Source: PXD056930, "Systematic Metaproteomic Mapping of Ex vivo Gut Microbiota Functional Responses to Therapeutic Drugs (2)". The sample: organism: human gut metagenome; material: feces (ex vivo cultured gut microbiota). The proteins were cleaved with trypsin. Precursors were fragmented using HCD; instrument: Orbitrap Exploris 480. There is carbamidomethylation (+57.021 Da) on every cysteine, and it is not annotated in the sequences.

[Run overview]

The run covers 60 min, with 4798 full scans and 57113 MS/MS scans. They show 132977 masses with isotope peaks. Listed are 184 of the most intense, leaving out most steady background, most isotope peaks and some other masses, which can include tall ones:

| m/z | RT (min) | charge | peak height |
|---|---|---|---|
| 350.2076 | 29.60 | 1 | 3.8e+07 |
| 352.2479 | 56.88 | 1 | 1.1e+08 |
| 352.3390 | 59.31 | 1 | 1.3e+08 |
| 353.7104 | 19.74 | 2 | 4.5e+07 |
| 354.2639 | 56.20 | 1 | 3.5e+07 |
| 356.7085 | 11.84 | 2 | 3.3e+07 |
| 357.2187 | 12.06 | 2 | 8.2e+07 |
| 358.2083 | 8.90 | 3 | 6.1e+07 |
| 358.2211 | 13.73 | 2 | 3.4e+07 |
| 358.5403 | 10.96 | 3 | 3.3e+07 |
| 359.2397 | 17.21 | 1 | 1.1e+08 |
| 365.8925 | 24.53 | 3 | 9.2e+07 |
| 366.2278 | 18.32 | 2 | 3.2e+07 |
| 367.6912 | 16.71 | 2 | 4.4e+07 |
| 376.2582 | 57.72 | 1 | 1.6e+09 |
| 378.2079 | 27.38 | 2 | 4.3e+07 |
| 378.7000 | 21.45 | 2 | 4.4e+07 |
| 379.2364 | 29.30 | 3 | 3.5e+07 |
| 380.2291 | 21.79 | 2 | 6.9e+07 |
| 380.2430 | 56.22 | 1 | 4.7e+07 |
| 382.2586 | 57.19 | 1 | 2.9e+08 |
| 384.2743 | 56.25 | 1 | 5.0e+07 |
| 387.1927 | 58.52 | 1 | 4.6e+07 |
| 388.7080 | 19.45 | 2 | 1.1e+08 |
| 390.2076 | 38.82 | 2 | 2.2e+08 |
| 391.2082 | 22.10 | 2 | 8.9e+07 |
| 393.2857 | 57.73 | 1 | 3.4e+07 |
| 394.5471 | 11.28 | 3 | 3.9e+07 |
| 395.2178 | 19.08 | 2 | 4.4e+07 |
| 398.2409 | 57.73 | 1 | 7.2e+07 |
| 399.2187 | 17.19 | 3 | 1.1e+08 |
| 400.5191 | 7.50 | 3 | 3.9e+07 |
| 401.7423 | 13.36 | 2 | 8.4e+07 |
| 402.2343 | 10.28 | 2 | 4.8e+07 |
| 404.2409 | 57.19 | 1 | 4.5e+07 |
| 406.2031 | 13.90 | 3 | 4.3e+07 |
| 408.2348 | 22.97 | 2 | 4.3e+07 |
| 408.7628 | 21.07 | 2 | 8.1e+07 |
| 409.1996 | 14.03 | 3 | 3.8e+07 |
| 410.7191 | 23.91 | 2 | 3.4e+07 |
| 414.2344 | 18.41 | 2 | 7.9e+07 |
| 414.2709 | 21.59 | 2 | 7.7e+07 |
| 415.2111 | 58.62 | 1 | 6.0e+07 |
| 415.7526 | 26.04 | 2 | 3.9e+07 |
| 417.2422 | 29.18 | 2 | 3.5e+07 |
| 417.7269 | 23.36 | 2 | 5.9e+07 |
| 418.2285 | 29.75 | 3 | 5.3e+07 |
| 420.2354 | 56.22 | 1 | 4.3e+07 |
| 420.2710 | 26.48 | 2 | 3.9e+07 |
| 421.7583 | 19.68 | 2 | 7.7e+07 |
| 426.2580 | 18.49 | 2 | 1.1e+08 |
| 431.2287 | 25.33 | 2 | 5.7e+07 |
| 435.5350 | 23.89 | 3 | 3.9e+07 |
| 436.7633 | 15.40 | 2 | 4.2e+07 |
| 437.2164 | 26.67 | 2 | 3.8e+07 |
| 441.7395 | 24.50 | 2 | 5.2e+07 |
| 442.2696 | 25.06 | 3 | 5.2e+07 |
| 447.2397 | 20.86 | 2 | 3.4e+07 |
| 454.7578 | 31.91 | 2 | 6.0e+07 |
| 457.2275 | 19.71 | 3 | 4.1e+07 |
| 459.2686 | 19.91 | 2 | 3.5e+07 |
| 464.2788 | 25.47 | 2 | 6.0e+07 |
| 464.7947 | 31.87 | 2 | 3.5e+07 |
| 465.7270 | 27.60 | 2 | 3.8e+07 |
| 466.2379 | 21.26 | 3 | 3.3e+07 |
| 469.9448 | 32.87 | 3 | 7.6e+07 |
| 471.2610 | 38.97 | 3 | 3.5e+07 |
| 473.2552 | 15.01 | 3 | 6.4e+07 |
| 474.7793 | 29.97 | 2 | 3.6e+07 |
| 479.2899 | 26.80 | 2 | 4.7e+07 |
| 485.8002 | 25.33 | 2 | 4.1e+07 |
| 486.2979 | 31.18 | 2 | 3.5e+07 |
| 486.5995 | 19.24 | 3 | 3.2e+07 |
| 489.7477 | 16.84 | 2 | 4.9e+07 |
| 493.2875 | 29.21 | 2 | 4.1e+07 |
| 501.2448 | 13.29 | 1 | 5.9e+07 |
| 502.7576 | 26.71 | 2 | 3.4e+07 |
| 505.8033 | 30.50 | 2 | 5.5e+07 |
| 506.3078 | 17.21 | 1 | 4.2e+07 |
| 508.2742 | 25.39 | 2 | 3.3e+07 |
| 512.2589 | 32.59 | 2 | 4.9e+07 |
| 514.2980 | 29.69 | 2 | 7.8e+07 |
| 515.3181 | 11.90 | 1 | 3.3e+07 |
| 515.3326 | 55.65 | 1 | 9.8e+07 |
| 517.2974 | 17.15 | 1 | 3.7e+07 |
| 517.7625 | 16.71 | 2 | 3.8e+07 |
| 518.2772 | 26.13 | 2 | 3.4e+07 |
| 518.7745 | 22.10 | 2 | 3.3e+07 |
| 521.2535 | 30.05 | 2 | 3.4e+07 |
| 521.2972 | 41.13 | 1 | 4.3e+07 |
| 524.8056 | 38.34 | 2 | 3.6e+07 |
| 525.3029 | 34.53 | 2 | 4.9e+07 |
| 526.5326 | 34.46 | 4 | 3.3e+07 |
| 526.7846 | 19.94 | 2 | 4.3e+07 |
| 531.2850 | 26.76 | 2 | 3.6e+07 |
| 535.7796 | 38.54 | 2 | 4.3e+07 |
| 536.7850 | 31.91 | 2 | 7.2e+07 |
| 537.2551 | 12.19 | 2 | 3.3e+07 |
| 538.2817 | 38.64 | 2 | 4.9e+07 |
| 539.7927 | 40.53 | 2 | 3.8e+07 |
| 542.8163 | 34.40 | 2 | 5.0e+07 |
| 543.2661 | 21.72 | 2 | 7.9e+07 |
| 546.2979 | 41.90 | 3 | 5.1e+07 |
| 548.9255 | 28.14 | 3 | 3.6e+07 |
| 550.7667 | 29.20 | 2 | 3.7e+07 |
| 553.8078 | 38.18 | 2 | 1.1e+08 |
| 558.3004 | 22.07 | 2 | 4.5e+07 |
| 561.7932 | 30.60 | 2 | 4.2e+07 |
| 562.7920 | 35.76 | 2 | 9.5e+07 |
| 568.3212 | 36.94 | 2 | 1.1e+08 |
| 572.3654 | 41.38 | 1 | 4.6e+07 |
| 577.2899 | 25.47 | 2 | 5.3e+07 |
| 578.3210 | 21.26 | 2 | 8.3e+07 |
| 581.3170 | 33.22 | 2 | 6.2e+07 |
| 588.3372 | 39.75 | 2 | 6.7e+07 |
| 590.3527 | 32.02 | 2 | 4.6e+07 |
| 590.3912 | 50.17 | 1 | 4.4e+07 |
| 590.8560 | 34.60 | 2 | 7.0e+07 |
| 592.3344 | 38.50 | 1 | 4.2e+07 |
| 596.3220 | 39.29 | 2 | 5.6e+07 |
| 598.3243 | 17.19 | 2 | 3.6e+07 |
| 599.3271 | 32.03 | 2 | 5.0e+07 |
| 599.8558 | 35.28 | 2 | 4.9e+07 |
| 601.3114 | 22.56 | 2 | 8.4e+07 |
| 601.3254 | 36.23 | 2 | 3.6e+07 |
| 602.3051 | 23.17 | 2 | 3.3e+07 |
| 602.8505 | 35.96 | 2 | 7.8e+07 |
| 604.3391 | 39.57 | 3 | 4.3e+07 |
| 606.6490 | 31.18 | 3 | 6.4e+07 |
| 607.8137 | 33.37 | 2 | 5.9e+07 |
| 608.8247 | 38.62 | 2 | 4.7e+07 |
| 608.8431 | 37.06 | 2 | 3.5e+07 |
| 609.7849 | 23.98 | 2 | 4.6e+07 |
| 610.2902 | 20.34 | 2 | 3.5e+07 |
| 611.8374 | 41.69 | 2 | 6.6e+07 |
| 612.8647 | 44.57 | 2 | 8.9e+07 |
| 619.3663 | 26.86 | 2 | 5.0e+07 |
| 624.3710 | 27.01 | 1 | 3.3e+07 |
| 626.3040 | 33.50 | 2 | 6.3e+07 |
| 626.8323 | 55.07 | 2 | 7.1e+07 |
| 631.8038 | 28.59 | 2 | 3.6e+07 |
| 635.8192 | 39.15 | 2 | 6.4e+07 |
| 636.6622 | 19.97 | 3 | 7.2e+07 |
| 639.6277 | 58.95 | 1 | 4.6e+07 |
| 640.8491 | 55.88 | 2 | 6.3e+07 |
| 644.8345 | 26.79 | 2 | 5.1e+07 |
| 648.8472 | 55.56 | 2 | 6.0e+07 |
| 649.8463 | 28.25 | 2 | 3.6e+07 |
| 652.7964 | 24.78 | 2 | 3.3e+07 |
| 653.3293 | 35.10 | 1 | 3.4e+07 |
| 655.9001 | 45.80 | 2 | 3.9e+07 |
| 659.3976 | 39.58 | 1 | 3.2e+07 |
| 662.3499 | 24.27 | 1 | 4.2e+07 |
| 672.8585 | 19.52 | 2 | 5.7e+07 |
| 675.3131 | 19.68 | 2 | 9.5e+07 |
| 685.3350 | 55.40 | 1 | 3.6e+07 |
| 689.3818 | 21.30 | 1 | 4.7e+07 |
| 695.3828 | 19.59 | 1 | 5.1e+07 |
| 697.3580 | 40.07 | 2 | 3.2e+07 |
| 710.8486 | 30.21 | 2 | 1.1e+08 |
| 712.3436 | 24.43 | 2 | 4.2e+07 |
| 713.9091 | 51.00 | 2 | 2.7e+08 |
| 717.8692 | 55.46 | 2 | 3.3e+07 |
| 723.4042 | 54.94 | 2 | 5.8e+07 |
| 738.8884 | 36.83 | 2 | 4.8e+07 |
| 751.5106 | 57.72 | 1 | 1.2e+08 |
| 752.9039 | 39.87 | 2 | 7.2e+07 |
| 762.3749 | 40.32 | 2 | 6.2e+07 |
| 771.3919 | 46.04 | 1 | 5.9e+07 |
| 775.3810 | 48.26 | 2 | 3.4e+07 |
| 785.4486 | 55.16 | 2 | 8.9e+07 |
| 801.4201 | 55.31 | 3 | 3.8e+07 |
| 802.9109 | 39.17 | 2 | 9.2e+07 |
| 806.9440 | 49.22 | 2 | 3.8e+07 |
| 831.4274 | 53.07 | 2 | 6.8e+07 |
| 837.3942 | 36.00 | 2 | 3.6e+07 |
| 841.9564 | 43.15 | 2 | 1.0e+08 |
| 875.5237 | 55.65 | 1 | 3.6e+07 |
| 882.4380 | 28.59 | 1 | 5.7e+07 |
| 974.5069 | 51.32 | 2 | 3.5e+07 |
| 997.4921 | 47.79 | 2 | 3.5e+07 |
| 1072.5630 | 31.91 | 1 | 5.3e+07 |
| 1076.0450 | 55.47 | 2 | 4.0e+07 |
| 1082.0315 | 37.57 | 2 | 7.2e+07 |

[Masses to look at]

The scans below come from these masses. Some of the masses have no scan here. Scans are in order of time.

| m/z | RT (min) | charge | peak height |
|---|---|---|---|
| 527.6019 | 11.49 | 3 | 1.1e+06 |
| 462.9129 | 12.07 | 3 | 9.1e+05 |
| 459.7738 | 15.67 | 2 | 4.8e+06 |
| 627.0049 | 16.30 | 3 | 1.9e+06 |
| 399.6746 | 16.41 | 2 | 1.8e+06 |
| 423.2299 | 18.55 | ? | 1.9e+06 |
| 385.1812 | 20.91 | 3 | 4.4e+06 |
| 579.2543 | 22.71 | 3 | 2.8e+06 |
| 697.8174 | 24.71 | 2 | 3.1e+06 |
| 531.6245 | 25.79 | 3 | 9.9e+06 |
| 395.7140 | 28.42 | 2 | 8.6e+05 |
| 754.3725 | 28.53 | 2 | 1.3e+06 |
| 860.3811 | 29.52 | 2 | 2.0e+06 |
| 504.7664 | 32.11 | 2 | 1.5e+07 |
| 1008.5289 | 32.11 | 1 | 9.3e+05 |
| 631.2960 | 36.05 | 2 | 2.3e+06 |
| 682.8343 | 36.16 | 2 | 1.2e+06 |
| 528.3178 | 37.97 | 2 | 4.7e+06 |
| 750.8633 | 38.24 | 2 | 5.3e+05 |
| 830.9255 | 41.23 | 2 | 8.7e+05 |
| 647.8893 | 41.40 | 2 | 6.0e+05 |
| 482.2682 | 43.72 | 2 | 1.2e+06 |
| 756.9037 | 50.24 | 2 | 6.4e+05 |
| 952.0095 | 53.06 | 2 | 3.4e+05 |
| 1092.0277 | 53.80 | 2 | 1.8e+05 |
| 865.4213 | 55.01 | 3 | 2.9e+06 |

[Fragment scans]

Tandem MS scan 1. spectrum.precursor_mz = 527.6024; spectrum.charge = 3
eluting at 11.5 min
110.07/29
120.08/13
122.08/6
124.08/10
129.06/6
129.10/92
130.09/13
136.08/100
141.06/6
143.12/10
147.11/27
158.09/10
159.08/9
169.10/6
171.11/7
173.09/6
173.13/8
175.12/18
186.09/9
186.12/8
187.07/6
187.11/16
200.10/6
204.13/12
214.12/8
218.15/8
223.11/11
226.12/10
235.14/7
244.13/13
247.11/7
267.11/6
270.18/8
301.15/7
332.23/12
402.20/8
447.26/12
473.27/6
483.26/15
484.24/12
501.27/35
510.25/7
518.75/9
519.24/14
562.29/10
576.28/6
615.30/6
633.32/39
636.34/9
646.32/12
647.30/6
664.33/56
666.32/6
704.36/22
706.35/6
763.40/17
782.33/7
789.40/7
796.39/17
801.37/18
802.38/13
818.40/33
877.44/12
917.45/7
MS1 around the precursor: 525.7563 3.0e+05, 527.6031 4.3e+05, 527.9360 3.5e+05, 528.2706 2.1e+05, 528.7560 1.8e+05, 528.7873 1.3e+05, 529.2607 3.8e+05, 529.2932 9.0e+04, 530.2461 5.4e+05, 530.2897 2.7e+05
Fragment matches: 147.11 (y1 +K), 204.13 (y2 +G), 332.23 (y3 +K), 447.26 (y4 +D), 633.32 (y6 +GE), 704.36 (y7 +A), 818.40 (y8 +N), 917.45 (y9 +V), 186.12 (b2 +KG), 301.15 (b3 +D), 402.20 (b4 +T), 501.27 (b5 +V), 664.33 (b6 +Y), 763.40 (b7 +V), 877.44 (b8 +N), 129.10 (y1-H2O), 130.09 (y1-NH3), 187.11 (y2-NH3), 615.30 (y6-H2O), 801.37 (y8-NH3), 169.10 (b2-NH3), 483.26 (b5-H2O), 484.24 (b5-NH3), 646.32 (b6-H2O), 647.30 (b6-NH3), 129.06 (internal-AG), 158.09 (internal-NA-CO), 159.08 (internal-GE-CO), 186.09 (internal-NA), 187.07 (internal-GE), 214.12 (internal-VN), 244.13 (internal-DK), 136.08 (imm. Y)
What it could be:
#1 KGDTVYVNAGEDKGK - 0.99

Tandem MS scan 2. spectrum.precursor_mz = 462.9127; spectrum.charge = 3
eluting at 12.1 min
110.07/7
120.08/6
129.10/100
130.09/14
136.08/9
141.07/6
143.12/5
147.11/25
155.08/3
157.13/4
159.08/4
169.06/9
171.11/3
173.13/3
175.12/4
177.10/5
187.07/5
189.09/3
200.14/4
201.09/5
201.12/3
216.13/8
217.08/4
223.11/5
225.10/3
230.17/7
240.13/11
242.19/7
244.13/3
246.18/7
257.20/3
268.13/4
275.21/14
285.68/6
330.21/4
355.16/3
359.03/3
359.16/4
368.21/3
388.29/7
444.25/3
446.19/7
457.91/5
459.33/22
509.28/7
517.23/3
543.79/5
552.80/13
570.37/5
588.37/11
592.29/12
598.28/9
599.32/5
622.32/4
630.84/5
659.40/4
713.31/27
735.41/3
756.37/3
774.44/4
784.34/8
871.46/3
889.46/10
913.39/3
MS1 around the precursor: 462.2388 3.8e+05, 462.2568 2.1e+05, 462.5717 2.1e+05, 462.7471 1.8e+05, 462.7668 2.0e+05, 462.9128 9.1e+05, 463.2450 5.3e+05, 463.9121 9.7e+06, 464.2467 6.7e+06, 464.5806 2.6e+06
Fragment matches: 147.11 (y1 +K), 592.29 (y5), 599.32 (b6), 129.10 (y1-H2O), 130.09 (y1-NH3)
What it could be:
#1 GGNLKEPVTENTK - 0.65
#2 something unlisted - 0.35

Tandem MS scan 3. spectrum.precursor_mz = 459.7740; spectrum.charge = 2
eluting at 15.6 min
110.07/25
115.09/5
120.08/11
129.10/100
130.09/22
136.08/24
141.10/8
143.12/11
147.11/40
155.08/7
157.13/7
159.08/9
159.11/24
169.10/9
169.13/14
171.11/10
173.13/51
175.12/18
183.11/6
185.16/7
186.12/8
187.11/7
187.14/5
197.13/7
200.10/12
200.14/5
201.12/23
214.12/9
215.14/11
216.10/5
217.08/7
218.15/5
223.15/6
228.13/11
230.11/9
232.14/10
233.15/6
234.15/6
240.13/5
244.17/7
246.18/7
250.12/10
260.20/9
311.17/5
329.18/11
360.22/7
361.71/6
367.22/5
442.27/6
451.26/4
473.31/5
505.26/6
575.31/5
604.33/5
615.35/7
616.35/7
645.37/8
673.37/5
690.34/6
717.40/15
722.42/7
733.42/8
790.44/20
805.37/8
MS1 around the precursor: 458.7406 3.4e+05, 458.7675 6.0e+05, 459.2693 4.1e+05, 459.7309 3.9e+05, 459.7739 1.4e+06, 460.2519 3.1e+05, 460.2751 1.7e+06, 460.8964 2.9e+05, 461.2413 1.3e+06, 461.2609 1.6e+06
Fragment matches: 147.11 (y1 +K), 246.18 (y2 +V), 360.22 (y3 +N), 473.31 (y4 +I), 733.42 (y6 +PY), 367.22 (y6++), 790.44 (y7 +G), 186.12 (b2 +KG), 673.37 (b6), 129.10 (y1-H2O), 130.09 (y1-NH3), 169.10 (b2-NH3), 645.37 (a6), 451.26 (precursor-NH3++), 136.08 (imm. Y)
What it could be:
#1 KGPYINVK - 0.99

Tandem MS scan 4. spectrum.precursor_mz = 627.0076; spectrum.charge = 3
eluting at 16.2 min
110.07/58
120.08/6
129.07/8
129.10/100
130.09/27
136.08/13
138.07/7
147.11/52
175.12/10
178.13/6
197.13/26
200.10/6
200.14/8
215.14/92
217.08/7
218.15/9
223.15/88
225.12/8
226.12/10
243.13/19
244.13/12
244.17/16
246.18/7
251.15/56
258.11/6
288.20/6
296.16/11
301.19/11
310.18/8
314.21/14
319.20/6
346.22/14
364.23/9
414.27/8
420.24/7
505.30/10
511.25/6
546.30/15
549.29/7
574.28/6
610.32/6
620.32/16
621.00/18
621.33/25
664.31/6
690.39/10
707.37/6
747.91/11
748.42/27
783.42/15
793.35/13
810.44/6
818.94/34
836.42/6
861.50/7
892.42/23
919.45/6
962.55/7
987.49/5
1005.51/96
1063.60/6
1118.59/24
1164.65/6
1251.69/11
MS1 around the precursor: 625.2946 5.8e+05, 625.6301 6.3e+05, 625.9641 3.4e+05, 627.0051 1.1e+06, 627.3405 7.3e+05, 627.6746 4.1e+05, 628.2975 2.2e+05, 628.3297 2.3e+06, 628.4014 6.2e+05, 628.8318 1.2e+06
Fragment matches: 147.11 (y1 +K), 246.18 (y2 +V), 505.30 (y5 +GTT), 620.32 (y6 +D), 748.42 (y7 +K), 861.50 (y8 +L), 962.55 (y9 +T), 1063.60 (y10 +T), 1164.65 (y11 +T), 1251.69 (y12 +S), 690.39 (y13++ +K), 747.91 (y14++ +D), 783.42 (y15++ +A), 818.94 (y16++ +A), 546.30 (y16+++), 243.13 (b2 +EI), 129.10 (y1-H2O), 130.09 (y1-NH3), 225.12 (b2-H2O), 296.16 (b3-H2O), 610.32 (b6-H2O), 707.37 (b14-H2O++), 215.14 (a2), 621.00 (precursor-H2O+++), 621.33 (precursor-NH3+++), 258.11 (internal-AAD)
What it could be:
#1 EIAADKSTTTLKDGTTVK - 0.99

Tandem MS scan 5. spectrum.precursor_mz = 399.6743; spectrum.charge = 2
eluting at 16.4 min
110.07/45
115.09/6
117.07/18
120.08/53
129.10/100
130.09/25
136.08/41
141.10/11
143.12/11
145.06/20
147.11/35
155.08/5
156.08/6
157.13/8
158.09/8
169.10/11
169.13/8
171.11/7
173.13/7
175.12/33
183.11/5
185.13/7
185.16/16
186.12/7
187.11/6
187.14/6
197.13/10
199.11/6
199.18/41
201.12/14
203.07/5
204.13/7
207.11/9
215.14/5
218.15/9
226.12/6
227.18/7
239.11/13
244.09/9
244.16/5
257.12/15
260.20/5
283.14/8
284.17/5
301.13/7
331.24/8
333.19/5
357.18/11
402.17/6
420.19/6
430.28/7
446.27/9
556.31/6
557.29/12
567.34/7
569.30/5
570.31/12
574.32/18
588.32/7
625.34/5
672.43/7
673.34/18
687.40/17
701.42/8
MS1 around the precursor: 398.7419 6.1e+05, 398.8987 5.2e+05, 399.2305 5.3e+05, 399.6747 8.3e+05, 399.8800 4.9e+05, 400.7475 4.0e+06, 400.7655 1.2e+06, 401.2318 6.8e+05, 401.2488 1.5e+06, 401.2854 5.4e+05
Fragment matches: -
What it could be: no peptide assigned

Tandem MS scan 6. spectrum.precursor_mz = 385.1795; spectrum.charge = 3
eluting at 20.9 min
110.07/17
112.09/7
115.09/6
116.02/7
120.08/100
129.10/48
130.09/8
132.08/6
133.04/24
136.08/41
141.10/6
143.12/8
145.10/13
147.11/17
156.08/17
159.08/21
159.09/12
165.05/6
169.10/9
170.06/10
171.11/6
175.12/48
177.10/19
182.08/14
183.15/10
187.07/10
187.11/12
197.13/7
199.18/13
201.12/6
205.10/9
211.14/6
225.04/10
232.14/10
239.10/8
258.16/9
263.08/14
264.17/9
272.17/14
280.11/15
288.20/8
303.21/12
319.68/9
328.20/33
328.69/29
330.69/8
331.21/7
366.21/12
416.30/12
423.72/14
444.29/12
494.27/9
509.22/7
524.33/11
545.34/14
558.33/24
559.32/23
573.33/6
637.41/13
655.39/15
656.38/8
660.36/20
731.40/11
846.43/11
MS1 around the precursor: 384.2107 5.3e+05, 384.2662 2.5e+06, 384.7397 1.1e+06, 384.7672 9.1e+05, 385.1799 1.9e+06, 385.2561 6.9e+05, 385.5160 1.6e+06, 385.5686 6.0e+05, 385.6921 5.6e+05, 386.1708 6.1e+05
Fragment matches: 175.12 (y1 +R), 303.21 (y2 +K), 416.30 (y3 +L), 545.34 (y4 +E), 660.36 (y5 +D), 330.69 (y5++), 731.40 (y6 +A), 366.21 (y6++), 846.43 (y7 +D), 423.72 (y7++), 264.17 (y4-H2O++), 133.04 (a1), 280.11 (a2), 112.09 (imm. R-NH3), 120.08 (imm. F)
What it could be:
#1 CFDADELKR - 0.99

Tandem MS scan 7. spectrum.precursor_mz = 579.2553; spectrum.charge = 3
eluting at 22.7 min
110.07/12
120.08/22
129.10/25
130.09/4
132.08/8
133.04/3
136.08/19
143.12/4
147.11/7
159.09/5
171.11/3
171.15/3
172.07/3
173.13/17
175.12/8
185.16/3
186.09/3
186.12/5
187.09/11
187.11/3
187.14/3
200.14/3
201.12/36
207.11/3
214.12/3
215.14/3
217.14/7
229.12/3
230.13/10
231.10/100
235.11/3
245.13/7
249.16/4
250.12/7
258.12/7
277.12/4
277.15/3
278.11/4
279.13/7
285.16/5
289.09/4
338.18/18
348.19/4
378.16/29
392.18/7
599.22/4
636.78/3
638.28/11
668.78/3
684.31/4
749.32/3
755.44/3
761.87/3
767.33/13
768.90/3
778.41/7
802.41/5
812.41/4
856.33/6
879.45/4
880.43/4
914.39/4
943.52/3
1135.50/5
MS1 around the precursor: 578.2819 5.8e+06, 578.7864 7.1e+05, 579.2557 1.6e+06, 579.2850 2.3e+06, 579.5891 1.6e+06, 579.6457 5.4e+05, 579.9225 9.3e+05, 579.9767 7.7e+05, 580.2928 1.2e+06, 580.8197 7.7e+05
Fragment matches: 175.12 (y1 +R), 338.18 (y2 +Y), 638.28 (y5 +GQD), 767.33 (y6 +E), 668.78 (y11++), 258.12 (b2 +AW), 856.33 (b8), 749.32 (y6-H2O), 1135.50 (y10-CH4SO), 636.78 (y11-CH4SO++), 230.13 (a2), 110.07 (imm. H), 136.08 (imm. Y), 159.09 (imm. W)
What it could be:
#1 AWAAHGM[+15.9949]DIEGQDYR - 0.98

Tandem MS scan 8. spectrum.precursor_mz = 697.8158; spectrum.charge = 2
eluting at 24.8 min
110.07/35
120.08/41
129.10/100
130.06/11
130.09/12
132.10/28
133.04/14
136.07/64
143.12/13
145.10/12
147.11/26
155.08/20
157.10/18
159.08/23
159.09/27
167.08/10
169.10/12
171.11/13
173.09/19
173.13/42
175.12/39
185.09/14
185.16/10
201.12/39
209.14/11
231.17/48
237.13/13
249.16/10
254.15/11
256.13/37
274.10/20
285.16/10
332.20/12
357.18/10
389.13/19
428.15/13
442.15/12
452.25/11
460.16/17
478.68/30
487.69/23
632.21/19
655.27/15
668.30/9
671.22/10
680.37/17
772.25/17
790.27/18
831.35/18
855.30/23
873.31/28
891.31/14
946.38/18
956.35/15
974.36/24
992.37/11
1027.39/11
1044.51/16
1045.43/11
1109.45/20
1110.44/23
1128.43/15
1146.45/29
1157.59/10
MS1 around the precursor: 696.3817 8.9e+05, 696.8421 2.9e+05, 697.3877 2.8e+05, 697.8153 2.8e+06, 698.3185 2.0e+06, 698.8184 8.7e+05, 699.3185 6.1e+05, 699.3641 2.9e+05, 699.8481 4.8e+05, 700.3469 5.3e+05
Fragment matches: 132.10 (y1 +L), 231.17 (y2 +V), 159.08 (b2 +TG), 274.10 (b3 +D), 389.13 (b4 +D), 460.16 (b5 +A), 632.21 (b7 +GD), 790.27 (b9 +GT), 891.31 (b10 +T), 992.37 (b11 +T), 442.15 (b5-H2O), 671.22 (b8-H2O), 873.31 (b10-H2O), 974.36 (b11-H2O), 1146.45 (b13-H2O)
What it could be:
#1 TGDDAGDGTTTATVL - 0.99

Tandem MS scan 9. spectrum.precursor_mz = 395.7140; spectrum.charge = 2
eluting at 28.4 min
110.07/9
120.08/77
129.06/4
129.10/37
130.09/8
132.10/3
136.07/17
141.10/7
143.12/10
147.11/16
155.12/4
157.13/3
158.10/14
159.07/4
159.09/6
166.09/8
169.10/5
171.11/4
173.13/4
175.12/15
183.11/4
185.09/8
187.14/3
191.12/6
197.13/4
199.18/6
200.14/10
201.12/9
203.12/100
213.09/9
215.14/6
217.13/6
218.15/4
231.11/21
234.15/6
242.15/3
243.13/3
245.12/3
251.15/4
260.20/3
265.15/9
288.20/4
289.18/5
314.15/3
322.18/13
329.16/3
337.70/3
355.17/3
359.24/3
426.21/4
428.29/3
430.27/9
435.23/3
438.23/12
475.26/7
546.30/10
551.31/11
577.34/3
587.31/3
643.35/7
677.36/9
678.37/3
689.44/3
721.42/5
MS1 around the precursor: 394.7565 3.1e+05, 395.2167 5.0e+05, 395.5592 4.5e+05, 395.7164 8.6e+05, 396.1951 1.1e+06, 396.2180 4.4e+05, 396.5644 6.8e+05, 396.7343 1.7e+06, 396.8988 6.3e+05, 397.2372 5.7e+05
Fragment matches: 147.11 (y1 +K), 218.15 (y2 +A), 289.18 (y3 +A), 475.26 (y4 +W), 546.30 (y5 +A), 643.35 (y6 +P), 322.18 (y6++), 245.12 (b2 +FP), 129.10 (y1-H2O), 130.09 (y1-NH3), 200.14 (y2-H2O), 201.12 (y2-NH3), 217.13 (a2), 329.16 (internal-AWA), 355.17 (internal-PAW), 426.21 (internal-PAWA), 120.08 (imm. F), 159.09 (imm. W)
What it could be:
#1 FPAWAAK - 0.99

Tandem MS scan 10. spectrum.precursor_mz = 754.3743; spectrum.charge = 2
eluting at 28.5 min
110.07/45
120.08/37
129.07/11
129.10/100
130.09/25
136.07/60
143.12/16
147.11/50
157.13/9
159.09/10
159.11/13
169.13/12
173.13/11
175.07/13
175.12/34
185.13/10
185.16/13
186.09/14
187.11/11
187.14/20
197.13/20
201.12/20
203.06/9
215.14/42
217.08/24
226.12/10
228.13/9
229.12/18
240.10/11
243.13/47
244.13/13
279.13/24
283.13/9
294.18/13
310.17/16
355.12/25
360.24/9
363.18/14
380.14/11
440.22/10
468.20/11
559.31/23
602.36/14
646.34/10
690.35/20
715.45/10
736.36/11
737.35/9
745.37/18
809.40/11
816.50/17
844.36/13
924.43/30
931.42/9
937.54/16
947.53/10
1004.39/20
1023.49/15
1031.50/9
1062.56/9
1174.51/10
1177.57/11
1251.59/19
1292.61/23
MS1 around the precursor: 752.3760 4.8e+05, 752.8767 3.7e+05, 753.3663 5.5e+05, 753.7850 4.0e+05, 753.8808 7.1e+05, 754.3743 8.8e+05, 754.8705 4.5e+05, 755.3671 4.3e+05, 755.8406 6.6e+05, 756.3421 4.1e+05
Fragment matches: 147.11 (y1 +K), 363.18 (y3 +SE), 559.31 (y5 +PV), 646.34 (y6 +S), 809.40 (y7 +Y), 924.43 (y8 +D), 1023.49 (y9 +V), 129.10 (y1-H2O), 130.09 (y1-NH3), 240.10 (b2-NH3), 355.12 (b3-NH3), 468.20 (b4-NH3), 136.07 (imm. Y)
What it could be:
#1 QQDLVDYSPVSEK - 0.90

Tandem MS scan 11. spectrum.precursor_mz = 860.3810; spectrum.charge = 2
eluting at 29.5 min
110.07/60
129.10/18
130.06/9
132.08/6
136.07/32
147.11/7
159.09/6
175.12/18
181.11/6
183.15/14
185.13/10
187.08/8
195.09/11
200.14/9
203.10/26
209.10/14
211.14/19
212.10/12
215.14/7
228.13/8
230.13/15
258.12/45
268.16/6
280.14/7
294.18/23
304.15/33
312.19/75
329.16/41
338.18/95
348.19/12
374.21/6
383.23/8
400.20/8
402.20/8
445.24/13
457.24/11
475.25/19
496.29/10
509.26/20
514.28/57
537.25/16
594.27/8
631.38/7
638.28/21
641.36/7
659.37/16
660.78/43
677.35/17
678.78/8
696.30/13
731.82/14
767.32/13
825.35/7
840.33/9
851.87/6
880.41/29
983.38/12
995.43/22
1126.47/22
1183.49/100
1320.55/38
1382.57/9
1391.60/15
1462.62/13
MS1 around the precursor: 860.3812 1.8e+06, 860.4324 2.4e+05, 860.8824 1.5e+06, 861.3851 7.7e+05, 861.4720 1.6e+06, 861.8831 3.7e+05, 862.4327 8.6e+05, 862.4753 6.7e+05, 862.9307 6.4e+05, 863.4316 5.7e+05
Against scan 7, the neutral mass is about 16.00 Da lighter. The peaks in common include scan 7's b2, y1, y2, y5 and y6. Shifted by that mass, divided by the ion's charge: that scan's b8 to 840.33, y11++ to 660.78.
Fragment matches: 175.12 (y1 +R), 338.18 (y2 +Y), 638.28 (y5 +GQD), 767.32 (y6 +E), 880.41 (y7 +I), 995.43 (y8 +D), 1126.47 (y9 +M), 1183.49 (y10 +G), 1320.55 (y11 +H), 660.78 (y11++), 1391.60 (y12 +A), 696.30 (y12++), 1462.62 (y13 +A), 731.82 (y13++), 258.12 (b2 +AW), 329.16 (b3 +A), 400.20 (b4 +A), 537.25 (b5 +H), 594.27 (b6 +G), 840.33 (b8 +MD), 1382.57 (b13), 230.13 (a2), 509.26 (a5), 181.11 (internal-AH-CO), 195.09 (internal-HG), 209.10 (internal-AH), 280.14 (internal-AAH), 110.07 (imm. H), 136.07 (imm. Y), 159.09 (imm. W)
What it could be:
#1 AWAAHGMDIEGQDYR - 0.99

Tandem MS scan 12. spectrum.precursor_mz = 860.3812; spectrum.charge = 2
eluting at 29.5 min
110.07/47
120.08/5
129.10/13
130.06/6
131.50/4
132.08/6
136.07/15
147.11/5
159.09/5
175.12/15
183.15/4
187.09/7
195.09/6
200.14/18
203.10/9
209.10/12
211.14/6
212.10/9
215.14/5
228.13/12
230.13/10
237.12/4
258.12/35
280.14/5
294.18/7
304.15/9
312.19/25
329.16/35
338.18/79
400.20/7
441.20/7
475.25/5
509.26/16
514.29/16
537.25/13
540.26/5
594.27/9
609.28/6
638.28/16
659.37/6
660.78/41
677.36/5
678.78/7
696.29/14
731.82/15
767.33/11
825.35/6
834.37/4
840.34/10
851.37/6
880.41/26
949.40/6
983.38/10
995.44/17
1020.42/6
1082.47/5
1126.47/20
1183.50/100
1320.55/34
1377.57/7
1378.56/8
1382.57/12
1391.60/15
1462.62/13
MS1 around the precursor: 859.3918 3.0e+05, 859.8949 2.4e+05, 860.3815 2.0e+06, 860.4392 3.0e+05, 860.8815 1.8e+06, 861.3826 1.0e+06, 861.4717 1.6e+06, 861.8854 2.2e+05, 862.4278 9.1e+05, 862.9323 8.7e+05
The same precursor as scan 11 and at about the same time. Recurring here: that scan's y9, y10, y11, y11++, y12, y12++, y13 and y13++.
Fragment matches: 175.12 (y1 +R), 338.18 (y2 +Y), 638.28 (y5 +GQD), 767.33 (y6 +E), 880.41 (y7 +I), 995.44 (y8 +D), 1126.47 (y9 +M), 1183.50 (y10 +G), 1320.55 (y11 +H), 660.78 (y11++), 1391.60 (y12 +A), 696.29 (y12++), 1462.62 (y13 +A), 731.82 (y13++), 258.12 (b2 +AW), 329.16 (b3 +A), 400.20 (b4 +A), 537.25 (b5 +H), 594.27 (b6 +G), 840.34 (b8 +MD), 1082.47 (b10 +IE), 1382.57 (b13 +GQD), 230.13 (a2), 509.26 (a5), 851.37 (precursor-H2O++), 195.09 (internal-HG), 209.10 (internal-AH), 280.14 (internal-AAH), 110.07 (imm. H), 136.07 (imm. Y), 159.09 (imm. W)
What it could be:
#1 AWAAHGMDIEGQDYR - 0.99

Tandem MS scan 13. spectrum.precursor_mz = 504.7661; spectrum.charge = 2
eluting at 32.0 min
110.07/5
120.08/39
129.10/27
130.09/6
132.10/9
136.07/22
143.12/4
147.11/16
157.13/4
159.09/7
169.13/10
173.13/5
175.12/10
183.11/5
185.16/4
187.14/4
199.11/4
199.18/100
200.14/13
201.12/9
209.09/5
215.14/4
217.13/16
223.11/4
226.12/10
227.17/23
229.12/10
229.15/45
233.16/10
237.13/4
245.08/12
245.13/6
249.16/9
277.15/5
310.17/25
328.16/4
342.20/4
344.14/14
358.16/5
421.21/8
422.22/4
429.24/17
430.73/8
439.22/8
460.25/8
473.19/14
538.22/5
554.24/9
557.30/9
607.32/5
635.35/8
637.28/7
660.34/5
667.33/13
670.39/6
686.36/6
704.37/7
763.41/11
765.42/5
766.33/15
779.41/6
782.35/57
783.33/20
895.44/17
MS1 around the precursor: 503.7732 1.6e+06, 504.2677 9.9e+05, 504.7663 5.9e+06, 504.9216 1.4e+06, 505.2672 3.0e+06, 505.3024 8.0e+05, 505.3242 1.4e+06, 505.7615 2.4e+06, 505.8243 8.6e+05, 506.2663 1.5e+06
Fragment matches: 147.11 (y1 +K), 310.17 (y2 +Y), 439.22 (y3 +E), 554.24 (y4 +D), 667.33 (y5 +L), 782.35 (y6 +D), 895.44 (y7 +I), 227.17 (b2 +LI), 342.20 (b3 +D), 129.10 (y1-H2O), 130.09 (y1-NH3), 421.21 (y3-H2O), 199.18 (a2), 344.14 (internal-DLD), 358.16 (internal-LDE), 473.19 (internal-DLDE), 136.07 (imm. Y)
What it could be:
#1 LIDLDEYK - 0.99

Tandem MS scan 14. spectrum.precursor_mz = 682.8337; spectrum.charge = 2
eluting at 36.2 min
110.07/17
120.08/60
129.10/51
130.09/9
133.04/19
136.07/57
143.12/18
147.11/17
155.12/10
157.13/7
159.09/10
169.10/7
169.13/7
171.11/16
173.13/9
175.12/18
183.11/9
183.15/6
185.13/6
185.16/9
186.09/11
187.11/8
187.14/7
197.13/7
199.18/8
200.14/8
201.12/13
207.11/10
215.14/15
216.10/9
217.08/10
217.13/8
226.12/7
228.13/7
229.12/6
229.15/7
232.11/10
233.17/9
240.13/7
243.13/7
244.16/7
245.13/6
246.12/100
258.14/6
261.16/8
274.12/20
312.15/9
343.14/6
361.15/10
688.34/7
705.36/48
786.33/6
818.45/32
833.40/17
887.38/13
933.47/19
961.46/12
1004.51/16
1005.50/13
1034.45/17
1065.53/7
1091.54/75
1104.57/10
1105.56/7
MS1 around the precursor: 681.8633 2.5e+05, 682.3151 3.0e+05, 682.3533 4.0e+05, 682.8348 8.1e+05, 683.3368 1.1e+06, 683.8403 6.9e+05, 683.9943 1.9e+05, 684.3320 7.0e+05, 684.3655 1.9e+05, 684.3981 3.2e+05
Fragment matches: 175.12 (y1 +R), 705.36 (y6), 818.45 (y7 +L), 933.47 (y8 +D), 1004.51 (y9 +A), 1091.54 (y10 +S), 274.12 (b2 +CI), 361.15 (b3 +S), 688.34 (y6-NH3), 343.14 (b3-H2O), 133.04 (a1), 246.12 (a2), 173.13 (internal-IS-CO), 183.11 (internal-IS-H2O), 201.12 (internal-IS), 216.10 (internal-QS), 229.12 (internal-DL), 120.08 (imm. F)
What it could be:
#1 CISADLPFAQSR - 0.99

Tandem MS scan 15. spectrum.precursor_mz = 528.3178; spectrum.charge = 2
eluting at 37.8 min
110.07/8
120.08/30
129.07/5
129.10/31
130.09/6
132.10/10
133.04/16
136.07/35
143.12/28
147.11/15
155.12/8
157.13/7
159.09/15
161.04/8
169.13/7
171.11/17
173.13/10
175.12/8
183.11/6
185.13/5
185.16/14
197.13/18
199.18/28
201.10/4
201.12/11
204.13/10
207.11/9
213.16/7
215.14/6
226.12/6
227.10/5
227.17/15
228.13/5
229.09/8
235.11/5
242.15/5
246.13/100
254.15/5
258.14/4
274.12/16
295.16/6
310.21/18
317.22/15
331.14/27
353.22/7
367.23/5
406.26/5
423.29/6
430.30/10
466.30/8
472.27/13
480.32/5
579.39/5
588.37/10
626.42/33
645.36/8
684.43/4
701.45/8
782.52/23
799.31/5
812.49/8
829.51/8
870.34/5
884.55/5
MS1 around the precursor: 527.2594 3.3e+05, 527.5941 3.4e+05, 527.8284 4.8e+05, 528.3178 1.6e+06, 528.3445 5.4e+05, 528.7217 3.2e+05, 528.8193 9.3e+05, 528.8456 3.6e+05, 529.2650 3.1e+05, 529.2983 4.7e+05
Fragment matches: 147.11 (y1 +K), 204.13 (y2 +G), 317.22 (y3 +L), 430.30 (y4 +I), 626.42 (y6 +PV), 782.52 (y8 +GV), 274.12 (b2 +CI), 331.14 (b3 +G), 129.10 (y1-H2O), 130.09 (y1-NH3), 133.04 (a1), 246.13 (a2), 254.15 (internal-GVP), 310.21 (internal-PVI), 353.22 (internal-GVPV), 367.23 (internal-IGVP), 423.29 (internal-PVIL), 480.32 (internal-PVILG)
What it could be:
#1 CIGVPVILGK - 0.99

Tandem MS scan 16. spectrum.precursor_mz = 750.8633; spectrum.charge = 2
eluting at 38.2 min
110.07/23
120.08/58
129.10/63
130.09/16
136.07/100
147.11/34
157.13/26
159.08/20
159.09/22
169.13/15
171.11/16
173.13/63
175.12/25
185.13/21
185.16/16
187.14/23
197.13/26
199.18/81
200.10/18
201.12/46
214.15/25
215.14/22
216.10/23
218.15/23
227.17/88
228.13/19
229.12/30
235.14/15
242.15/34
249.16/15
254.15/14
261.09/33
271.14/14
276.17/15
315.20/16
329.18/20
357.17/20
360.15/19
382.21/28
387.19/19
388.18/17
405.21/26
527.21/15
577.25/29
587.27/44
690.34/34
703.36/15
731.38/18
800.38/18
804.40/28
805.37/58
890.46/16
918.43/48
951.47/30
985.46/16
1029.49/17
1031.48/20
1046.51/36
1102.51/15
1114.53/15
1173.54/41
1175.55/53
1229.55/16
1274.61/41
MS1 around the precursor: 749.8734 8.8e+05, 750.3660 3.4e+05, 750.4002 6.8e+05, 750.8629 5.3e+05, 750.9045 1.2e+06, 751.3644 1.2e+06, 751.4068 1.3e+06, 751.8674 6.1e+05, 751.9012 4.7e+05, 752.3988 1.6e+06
Fragment matches: 147.11 (y1 +K), 218.15 (y2 +A), 703.36 (y7), 804.40 (y8 +T), 951.47 (y9 +F), 1114.53 (y10 +Y), 1229.55 (y11 +D), 159.08 (b2 +AS), 129.10 (y1-H2O), 130.09 (y1-NH3), 201.12 (y2-NH3), 254.15 (b3-H2O), 120.08 (imm. F), 136.07 (imm. Y)
What it could be:
#1 ASLDYFTGDELAAK - 0.99

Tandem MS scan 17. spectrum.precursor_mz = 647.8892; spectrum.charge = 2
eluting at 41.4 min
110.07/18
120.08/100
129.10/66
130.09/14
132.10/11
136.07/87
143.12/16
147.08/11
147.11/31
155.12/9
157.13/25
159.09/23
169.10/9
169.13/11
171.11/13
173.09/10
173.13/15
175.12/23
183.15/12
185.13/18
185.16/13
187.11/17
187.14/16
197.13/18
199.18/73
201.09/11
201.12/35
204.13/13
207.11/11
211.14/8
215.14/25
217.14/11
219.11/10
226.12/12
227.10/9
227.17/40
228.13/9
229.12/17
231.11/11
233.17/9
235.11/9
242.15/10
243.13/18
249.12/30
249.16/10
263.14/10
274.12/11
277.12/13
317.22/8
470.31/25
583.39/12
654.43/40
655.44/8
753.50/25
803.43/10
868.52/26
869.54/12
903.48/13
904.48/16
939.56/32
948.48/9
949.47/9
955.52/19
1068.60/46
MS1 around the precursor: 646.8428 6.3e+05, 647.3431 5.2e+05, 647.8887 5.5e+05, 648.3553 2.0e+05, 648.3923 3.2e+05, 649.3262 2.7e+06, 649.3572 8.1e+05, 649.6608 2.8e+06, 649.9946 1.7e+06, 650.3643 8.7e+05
Fragment matches: 175.12 (y1 +R), 470.31 (y4 +PVV), 583.39 (y5 +L), 654.43 (y6 +A), 753.50 (y7 +V), 868.52 (y8 +D), 939.56 (y9 +A), 1068.60 (y10 +E), 227.17 (b2 +LL), 199.18 (a2)
What it could be:
#1 LLEADVALPVVR - 0.99

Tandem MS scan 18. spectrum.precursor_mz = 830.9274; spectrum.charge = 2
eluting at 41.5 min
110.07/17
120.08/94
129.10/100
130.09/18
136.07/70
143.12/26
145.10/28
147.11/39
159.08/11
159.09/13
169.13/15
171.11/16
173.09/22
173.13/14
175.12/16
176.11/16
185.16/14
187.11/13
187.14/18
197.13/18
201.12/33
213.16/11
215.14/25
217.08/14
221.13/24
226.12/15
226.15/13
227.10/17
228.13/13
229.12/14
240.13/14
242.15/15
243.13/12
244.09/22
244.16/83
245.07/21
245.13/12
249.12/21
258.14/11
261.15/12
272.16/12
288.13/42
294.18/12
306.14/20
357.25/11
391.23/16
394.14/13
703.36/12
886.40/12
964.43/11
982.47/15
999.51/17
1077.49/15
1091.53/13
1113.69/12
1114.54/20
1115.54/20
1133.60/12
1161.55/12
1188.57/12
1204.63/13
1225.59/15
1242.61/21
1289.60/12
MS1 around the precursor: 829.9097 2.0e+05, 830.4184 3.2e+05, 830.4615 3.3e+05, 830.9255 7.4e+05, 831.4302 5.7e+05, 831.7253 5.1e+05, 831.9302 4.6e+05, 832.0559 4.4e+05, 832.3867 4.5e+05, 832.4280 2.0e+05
Fragment matches: 147.11 (y1 +K), 244.16 (y2 +P), 357.25 (y3 +L), 1114.54 (y10), 1242.61 (y11 +Q), 249.12 (b2 +FT), 306.14 (b3 +G), 129.10 (y1-H2O), 130.09 (y1-NH3), 226.15 (y2-H2O), 1225.59 (y11-NH3), 288.13 (b3-H2O), 221.13 (a2), 120.08 (imm. F), 1115.54 (y10 13C)
What it could be:
#1 FTGLQDDDEGILLPK - 0.99

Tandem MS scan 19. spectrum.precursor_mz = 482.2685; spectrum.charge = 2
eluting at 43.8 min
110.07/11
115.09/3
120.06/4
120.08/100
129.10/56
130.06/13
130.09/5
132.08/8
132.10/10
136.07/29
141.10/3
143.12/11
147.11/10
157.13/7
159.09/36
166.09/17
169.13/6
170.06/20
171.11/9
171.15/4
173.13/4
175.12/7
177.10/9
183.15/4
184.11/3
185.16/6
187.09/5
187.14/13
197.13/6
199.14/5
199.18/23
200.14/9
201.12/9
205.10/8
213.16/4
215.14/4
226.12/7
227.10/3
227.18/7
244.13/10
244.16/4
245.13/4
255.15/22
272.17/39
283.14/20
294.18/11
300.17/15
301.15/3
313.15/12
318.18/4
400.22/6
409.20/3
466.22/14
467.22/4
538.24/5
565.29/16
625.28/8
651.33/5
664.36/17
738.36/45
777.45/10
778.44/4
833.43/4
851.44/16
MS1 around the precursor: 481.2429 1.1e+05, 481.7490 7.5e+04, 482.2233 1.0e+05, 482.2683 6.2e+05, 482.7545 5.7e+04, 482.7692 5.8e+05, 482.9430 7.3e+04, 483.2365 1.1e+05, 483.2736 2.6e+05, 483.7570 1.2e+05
Fragment matches: 166.09 (y1 +F), 294.18 (y2 +K), 409.20 (y3 +D), 466.22 (y4 +G), 565.29 (y5 +V), 664.36 (y6 +V), 777.45 (y7 +L), 300.17 (b2 +WL), 272.17 (a2), 120.08 (imm. F), 159.09 (imm. W)
What it could be:
#1 WLVVGDKF - 0.99

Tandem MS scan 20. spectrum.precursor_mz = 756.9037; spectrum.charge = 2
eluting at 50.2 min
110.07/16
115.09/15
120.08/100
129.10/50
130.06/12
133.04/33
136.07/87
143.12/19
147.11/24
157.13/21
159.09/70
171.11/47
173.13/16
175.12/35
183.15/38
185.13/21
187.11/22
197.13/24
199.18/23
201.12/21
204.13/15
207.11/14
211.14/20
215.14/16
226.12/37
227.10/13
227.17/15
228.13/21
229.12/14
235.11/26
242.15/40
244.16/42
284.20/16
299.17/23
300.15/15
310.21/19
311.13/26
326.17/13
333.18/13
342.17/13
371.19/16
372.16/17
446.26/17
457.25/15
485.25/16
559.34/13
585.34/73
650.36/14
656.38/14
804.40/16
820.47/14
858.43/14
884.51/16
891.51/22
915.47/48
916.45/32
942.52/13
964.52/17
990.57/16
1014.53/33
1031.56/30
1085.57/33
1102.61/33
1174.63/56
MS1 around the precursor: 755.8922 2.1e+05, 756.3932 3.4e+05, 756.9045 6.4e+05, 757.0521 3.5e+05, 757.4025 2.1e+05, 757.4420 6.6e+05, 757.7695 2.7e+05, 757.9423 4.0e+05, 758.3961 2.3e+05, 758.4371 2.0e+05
Fragment matches: 147.11 (y1 +K), 244.16 (y2 +P), 585.34 (y5 +PPF), 915.47 (y9), 1085.57 (y11 +GI), 171.11 (b2 +IG), 242.15 (b3 +A), 485.25 (b5 +WG), 129.10 (y1-H2O), 143.12 (a2), 457.25 (a5), 228.13 (internal-GIG), 299.17 (internal-GIGA), 372.16 (internal-GAWG), 120.08 (imm. F), 159.09 (imm. W)
What it could be:
#1 IGAWGIGAMAPPFPK - 0.99

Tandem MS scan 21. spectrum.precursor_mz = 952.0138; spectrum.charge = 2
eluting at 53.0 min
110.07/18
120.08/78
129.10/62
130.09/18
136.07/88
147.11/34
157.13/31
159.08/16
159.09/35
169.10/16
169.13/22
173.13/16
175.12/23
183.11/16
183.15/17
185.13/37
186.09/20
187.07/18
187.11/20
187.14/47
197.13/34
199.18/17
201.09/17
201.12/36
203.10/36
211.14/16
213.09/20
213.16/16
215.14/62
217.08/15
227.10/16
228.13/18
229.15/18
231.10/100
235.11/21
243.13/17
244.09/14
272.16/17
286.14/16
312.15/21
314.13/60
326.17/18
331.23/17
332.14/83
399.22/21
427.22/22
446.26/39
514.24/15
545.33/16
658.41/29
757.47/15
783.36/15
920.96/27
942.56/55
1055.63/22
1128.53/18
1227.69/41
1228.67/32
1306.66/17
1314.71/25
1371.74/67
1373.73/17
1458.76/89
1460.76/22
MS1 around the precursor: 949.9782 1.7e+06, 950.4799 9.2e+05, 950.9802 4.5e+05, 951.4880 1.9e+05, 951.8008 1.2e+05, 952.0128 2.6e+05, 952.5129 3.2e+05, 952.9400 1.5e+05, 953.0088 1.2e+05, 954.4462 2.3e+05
Fragment matches: 147.11 (y1 +K), 331.23 (y3 +AI), 446.26 (y4 +D), 545.33 (y5 +V), 658.41 (y6 +L), 757.47 (y7 +V), 942.56 (y9 +GQ), 1055.63 (y10 +L), 1227.69 (y12 +GD), 1314.71 (y13 +S), 1371.74 (y14 +G), 1458.76 (y15 +S), 231.10 (b2 +TE), 332.14 (b3 +T), 129.10 (y1-H2O), 130.09 (y1-NH3), 213.09 (b2-H2O), 314.13 (b3-H2O), 427.22 (b4-H2O), 203.10 (a2), 157.13 (internal-AI-CO), 159.08 (internal-DA-CO), 173.13 (internal-LS-CO), 183.11 (internal-LS-H2O), 185.13 (internal-AI), 186.09 (internal-GQ), 187.07 (internal-DA), 187.14 (internal-TL-CO), 197.13 (internal-TL-H2O), 201.12 (internal-LS), 213.16 (internal-VL), 215.14 (internal-TL), 228.13 (internal-QV), 286.14 (internal-GDL), 399.22 (internal-LVDA)
What it could be:
#1 TETLSGSGDLGQVLVDAIK - 0.90

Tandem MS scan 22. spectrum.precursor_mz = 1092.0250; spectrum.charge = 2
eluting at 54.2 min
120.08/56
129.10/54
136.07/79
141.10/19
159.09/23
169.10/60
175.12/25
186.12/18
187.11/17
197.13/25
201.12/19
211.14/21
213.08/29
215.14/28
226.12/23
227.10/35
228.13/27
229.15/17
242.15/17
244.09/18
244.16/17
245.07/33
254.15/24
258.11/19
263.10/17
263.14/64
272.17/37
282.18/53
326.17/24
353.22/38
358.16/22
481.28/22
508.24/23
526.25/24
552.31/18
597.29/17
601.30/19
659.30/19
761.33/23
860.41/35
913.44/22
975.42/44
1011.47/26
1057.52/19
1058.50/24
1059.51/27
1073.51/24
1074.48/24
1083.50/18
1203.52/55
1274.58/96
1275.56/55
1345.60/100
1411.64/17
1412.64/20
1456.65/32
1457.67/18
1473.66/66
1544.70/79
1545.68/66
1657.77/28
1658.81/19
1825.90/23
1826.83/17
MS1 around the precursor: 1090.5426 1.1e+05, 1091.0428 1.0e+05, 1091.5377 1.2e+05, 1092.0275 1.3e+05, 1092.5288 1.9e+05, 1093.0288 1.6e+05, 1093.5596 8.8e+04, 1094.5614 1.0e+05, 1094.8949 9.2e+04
Fragment matches: 175.12 (y1 +R), 272.17 (y2 +P), 601.30 (y6), 761.33 (y7 +C), 860.41 (y8 +V), 975.42 (y9 +D), 1203.52 (y11 +LD), 1274.58 (y12 +A), 1345.60 (y13 +A), 1473.66 (y14 +Q), 1544.70 (y15 +A), 1657.77 (y16 +L), 1825.90 (y18 +PA), 913.44 (y18++), 245.07 (b2 +ED), 358.16 (b3 +I), 526.25 (b5 +PA), 1456.65 (y14-NH3), 508.24 (b5-H2O), 1083.50 (precursor-NH3++), 282.18 (internal-IPA), 326.17 (internal-DIP), 353.22 (internal-PALA)
What it could be:
#1 EDIPALAQAALDDVCTGGNPR - 0.99

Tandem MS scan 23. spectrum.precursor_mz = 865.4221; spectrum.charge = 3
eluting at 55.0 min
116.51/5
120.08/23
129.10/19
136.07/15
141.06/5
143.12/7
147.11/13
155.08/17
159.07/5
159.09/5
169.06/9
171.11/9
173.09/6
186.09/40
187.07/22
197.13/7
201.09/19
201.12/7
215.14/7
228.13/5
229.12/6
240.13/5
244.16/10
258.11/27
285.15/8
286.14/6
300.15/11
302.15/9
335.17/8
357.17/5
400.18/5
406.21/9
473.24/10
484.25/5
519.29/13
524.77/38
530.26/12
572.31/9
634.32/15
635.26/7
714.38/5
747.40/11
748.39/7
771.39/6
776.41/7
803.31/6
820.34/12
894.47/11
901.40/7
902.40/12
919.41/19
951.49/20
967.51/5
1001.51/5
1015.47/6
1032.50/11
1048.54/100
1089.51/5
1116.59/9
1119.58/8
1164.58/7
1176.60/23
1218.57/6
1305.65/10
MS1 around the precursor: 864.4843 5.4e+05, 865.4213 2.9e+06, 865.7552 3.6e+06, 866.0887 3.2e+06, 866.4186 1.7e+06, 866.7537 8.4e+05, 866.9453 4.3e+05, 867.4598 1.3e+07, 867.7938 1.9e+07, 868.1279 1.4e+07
Fragment matches: 147.11 (y1 +K), 335.17 (y3 +GM), 406.21 (y4 +A), 519.29 (y5 +L), 634.32 (y6 +D), 747.40 (y7 +I), 894.47 (y8 +F), 951.49 (y9 +G), 1048.54 (y10 +P), 524.77 (y10++), 1119.58 (y11 +A), 1176.60 (y12 +G), 1305.65 (y13 +E), 186.09 (b2 +AN), 285.15 (b3 +V), 400.18 (b4 +D), 820.34 (b8), 919.41 (b9 +V), 1032.50 (b10 +I), 1089.51 (b11 +G), 129.10 (y1-H2O), 169.06 (b2-NH3), 803.31 (b8-NH3), 901.40 (b9-H2O), 1015.47 (b10-NH3), 143.12 (internal-IG-CO), 155.08 (internal-PG), 171.11 (internal-IG), 173.09 (internal-EA-CO), 187.07 (internal-GE), 201.09 (internal-EA), 201.12 (internal-ID-CO), 229.12 (internal-ID), 258.11 (internal-GEA), 300.15 (internal-IGE), 302.15 (internal-PGF), 357.17 (internal-DLAG), 530.26 (internal-PGFID), 120.08 (imm. F)
What it could be:
#1 ANVDTGDFVIGEAEGAPGFIDLAGMK - 0.99

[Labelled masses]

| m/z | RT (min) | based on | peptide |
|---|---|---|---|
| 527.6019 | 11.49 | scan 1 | KGDTVYVNAGEDKGK |
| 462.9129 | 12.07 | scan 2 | GGNLKEPVTENTK (uncertain) |
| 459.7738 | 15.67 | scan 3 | KGPYINVK |
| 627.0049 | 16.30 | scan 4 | EIAADKSTTTLKDGTTVK |
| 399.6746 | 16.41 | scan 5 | unassigned |
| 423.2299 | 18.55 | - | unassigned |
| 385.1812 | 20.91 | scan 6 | CFDADELKR |
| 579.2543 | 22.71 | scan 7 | AWAAHGM[+15.9949]DIEGQDYR |
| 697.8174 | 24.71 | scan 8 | TGDDAGDGTTTATVL |
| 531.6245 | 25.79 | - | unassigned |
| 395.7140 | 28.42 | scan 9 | FPAWAAK |
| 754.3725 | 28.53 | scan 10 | QQDLVDYSPVSEK |
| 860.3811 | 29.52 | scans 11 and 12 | AWAAHGMDIEGQDYR |
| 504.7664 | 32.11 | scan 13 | LIDLDEYK |
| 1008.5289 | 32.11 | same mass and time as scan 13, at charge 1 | LIDLDEYK |
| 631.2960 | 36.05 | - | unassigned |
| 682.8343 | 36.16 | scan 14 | CISADLPFAQSR |
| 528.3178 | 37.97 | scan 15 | CIGVPVILGK |
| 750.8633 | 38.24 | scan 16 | ASLDYFTGDELAAK |
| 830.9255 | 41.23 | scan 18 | FTGLQDDDEGILLPK |
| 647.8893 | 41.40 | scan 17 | LLEADVALPVVR |
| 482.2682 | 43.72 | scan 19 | WLVVGDKF |
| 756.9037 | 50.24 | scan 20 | IGAWGIGAMAPPFPK |
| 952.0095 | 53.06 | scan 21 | TETLSGSGDLGQVLVDAIK |
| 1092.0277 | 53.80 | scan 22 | EDIPALAQAALDDVCTGGNPR |
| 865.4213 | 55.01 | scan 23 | ANVDTGDFVIGEAEGAPGFIDLAGMK |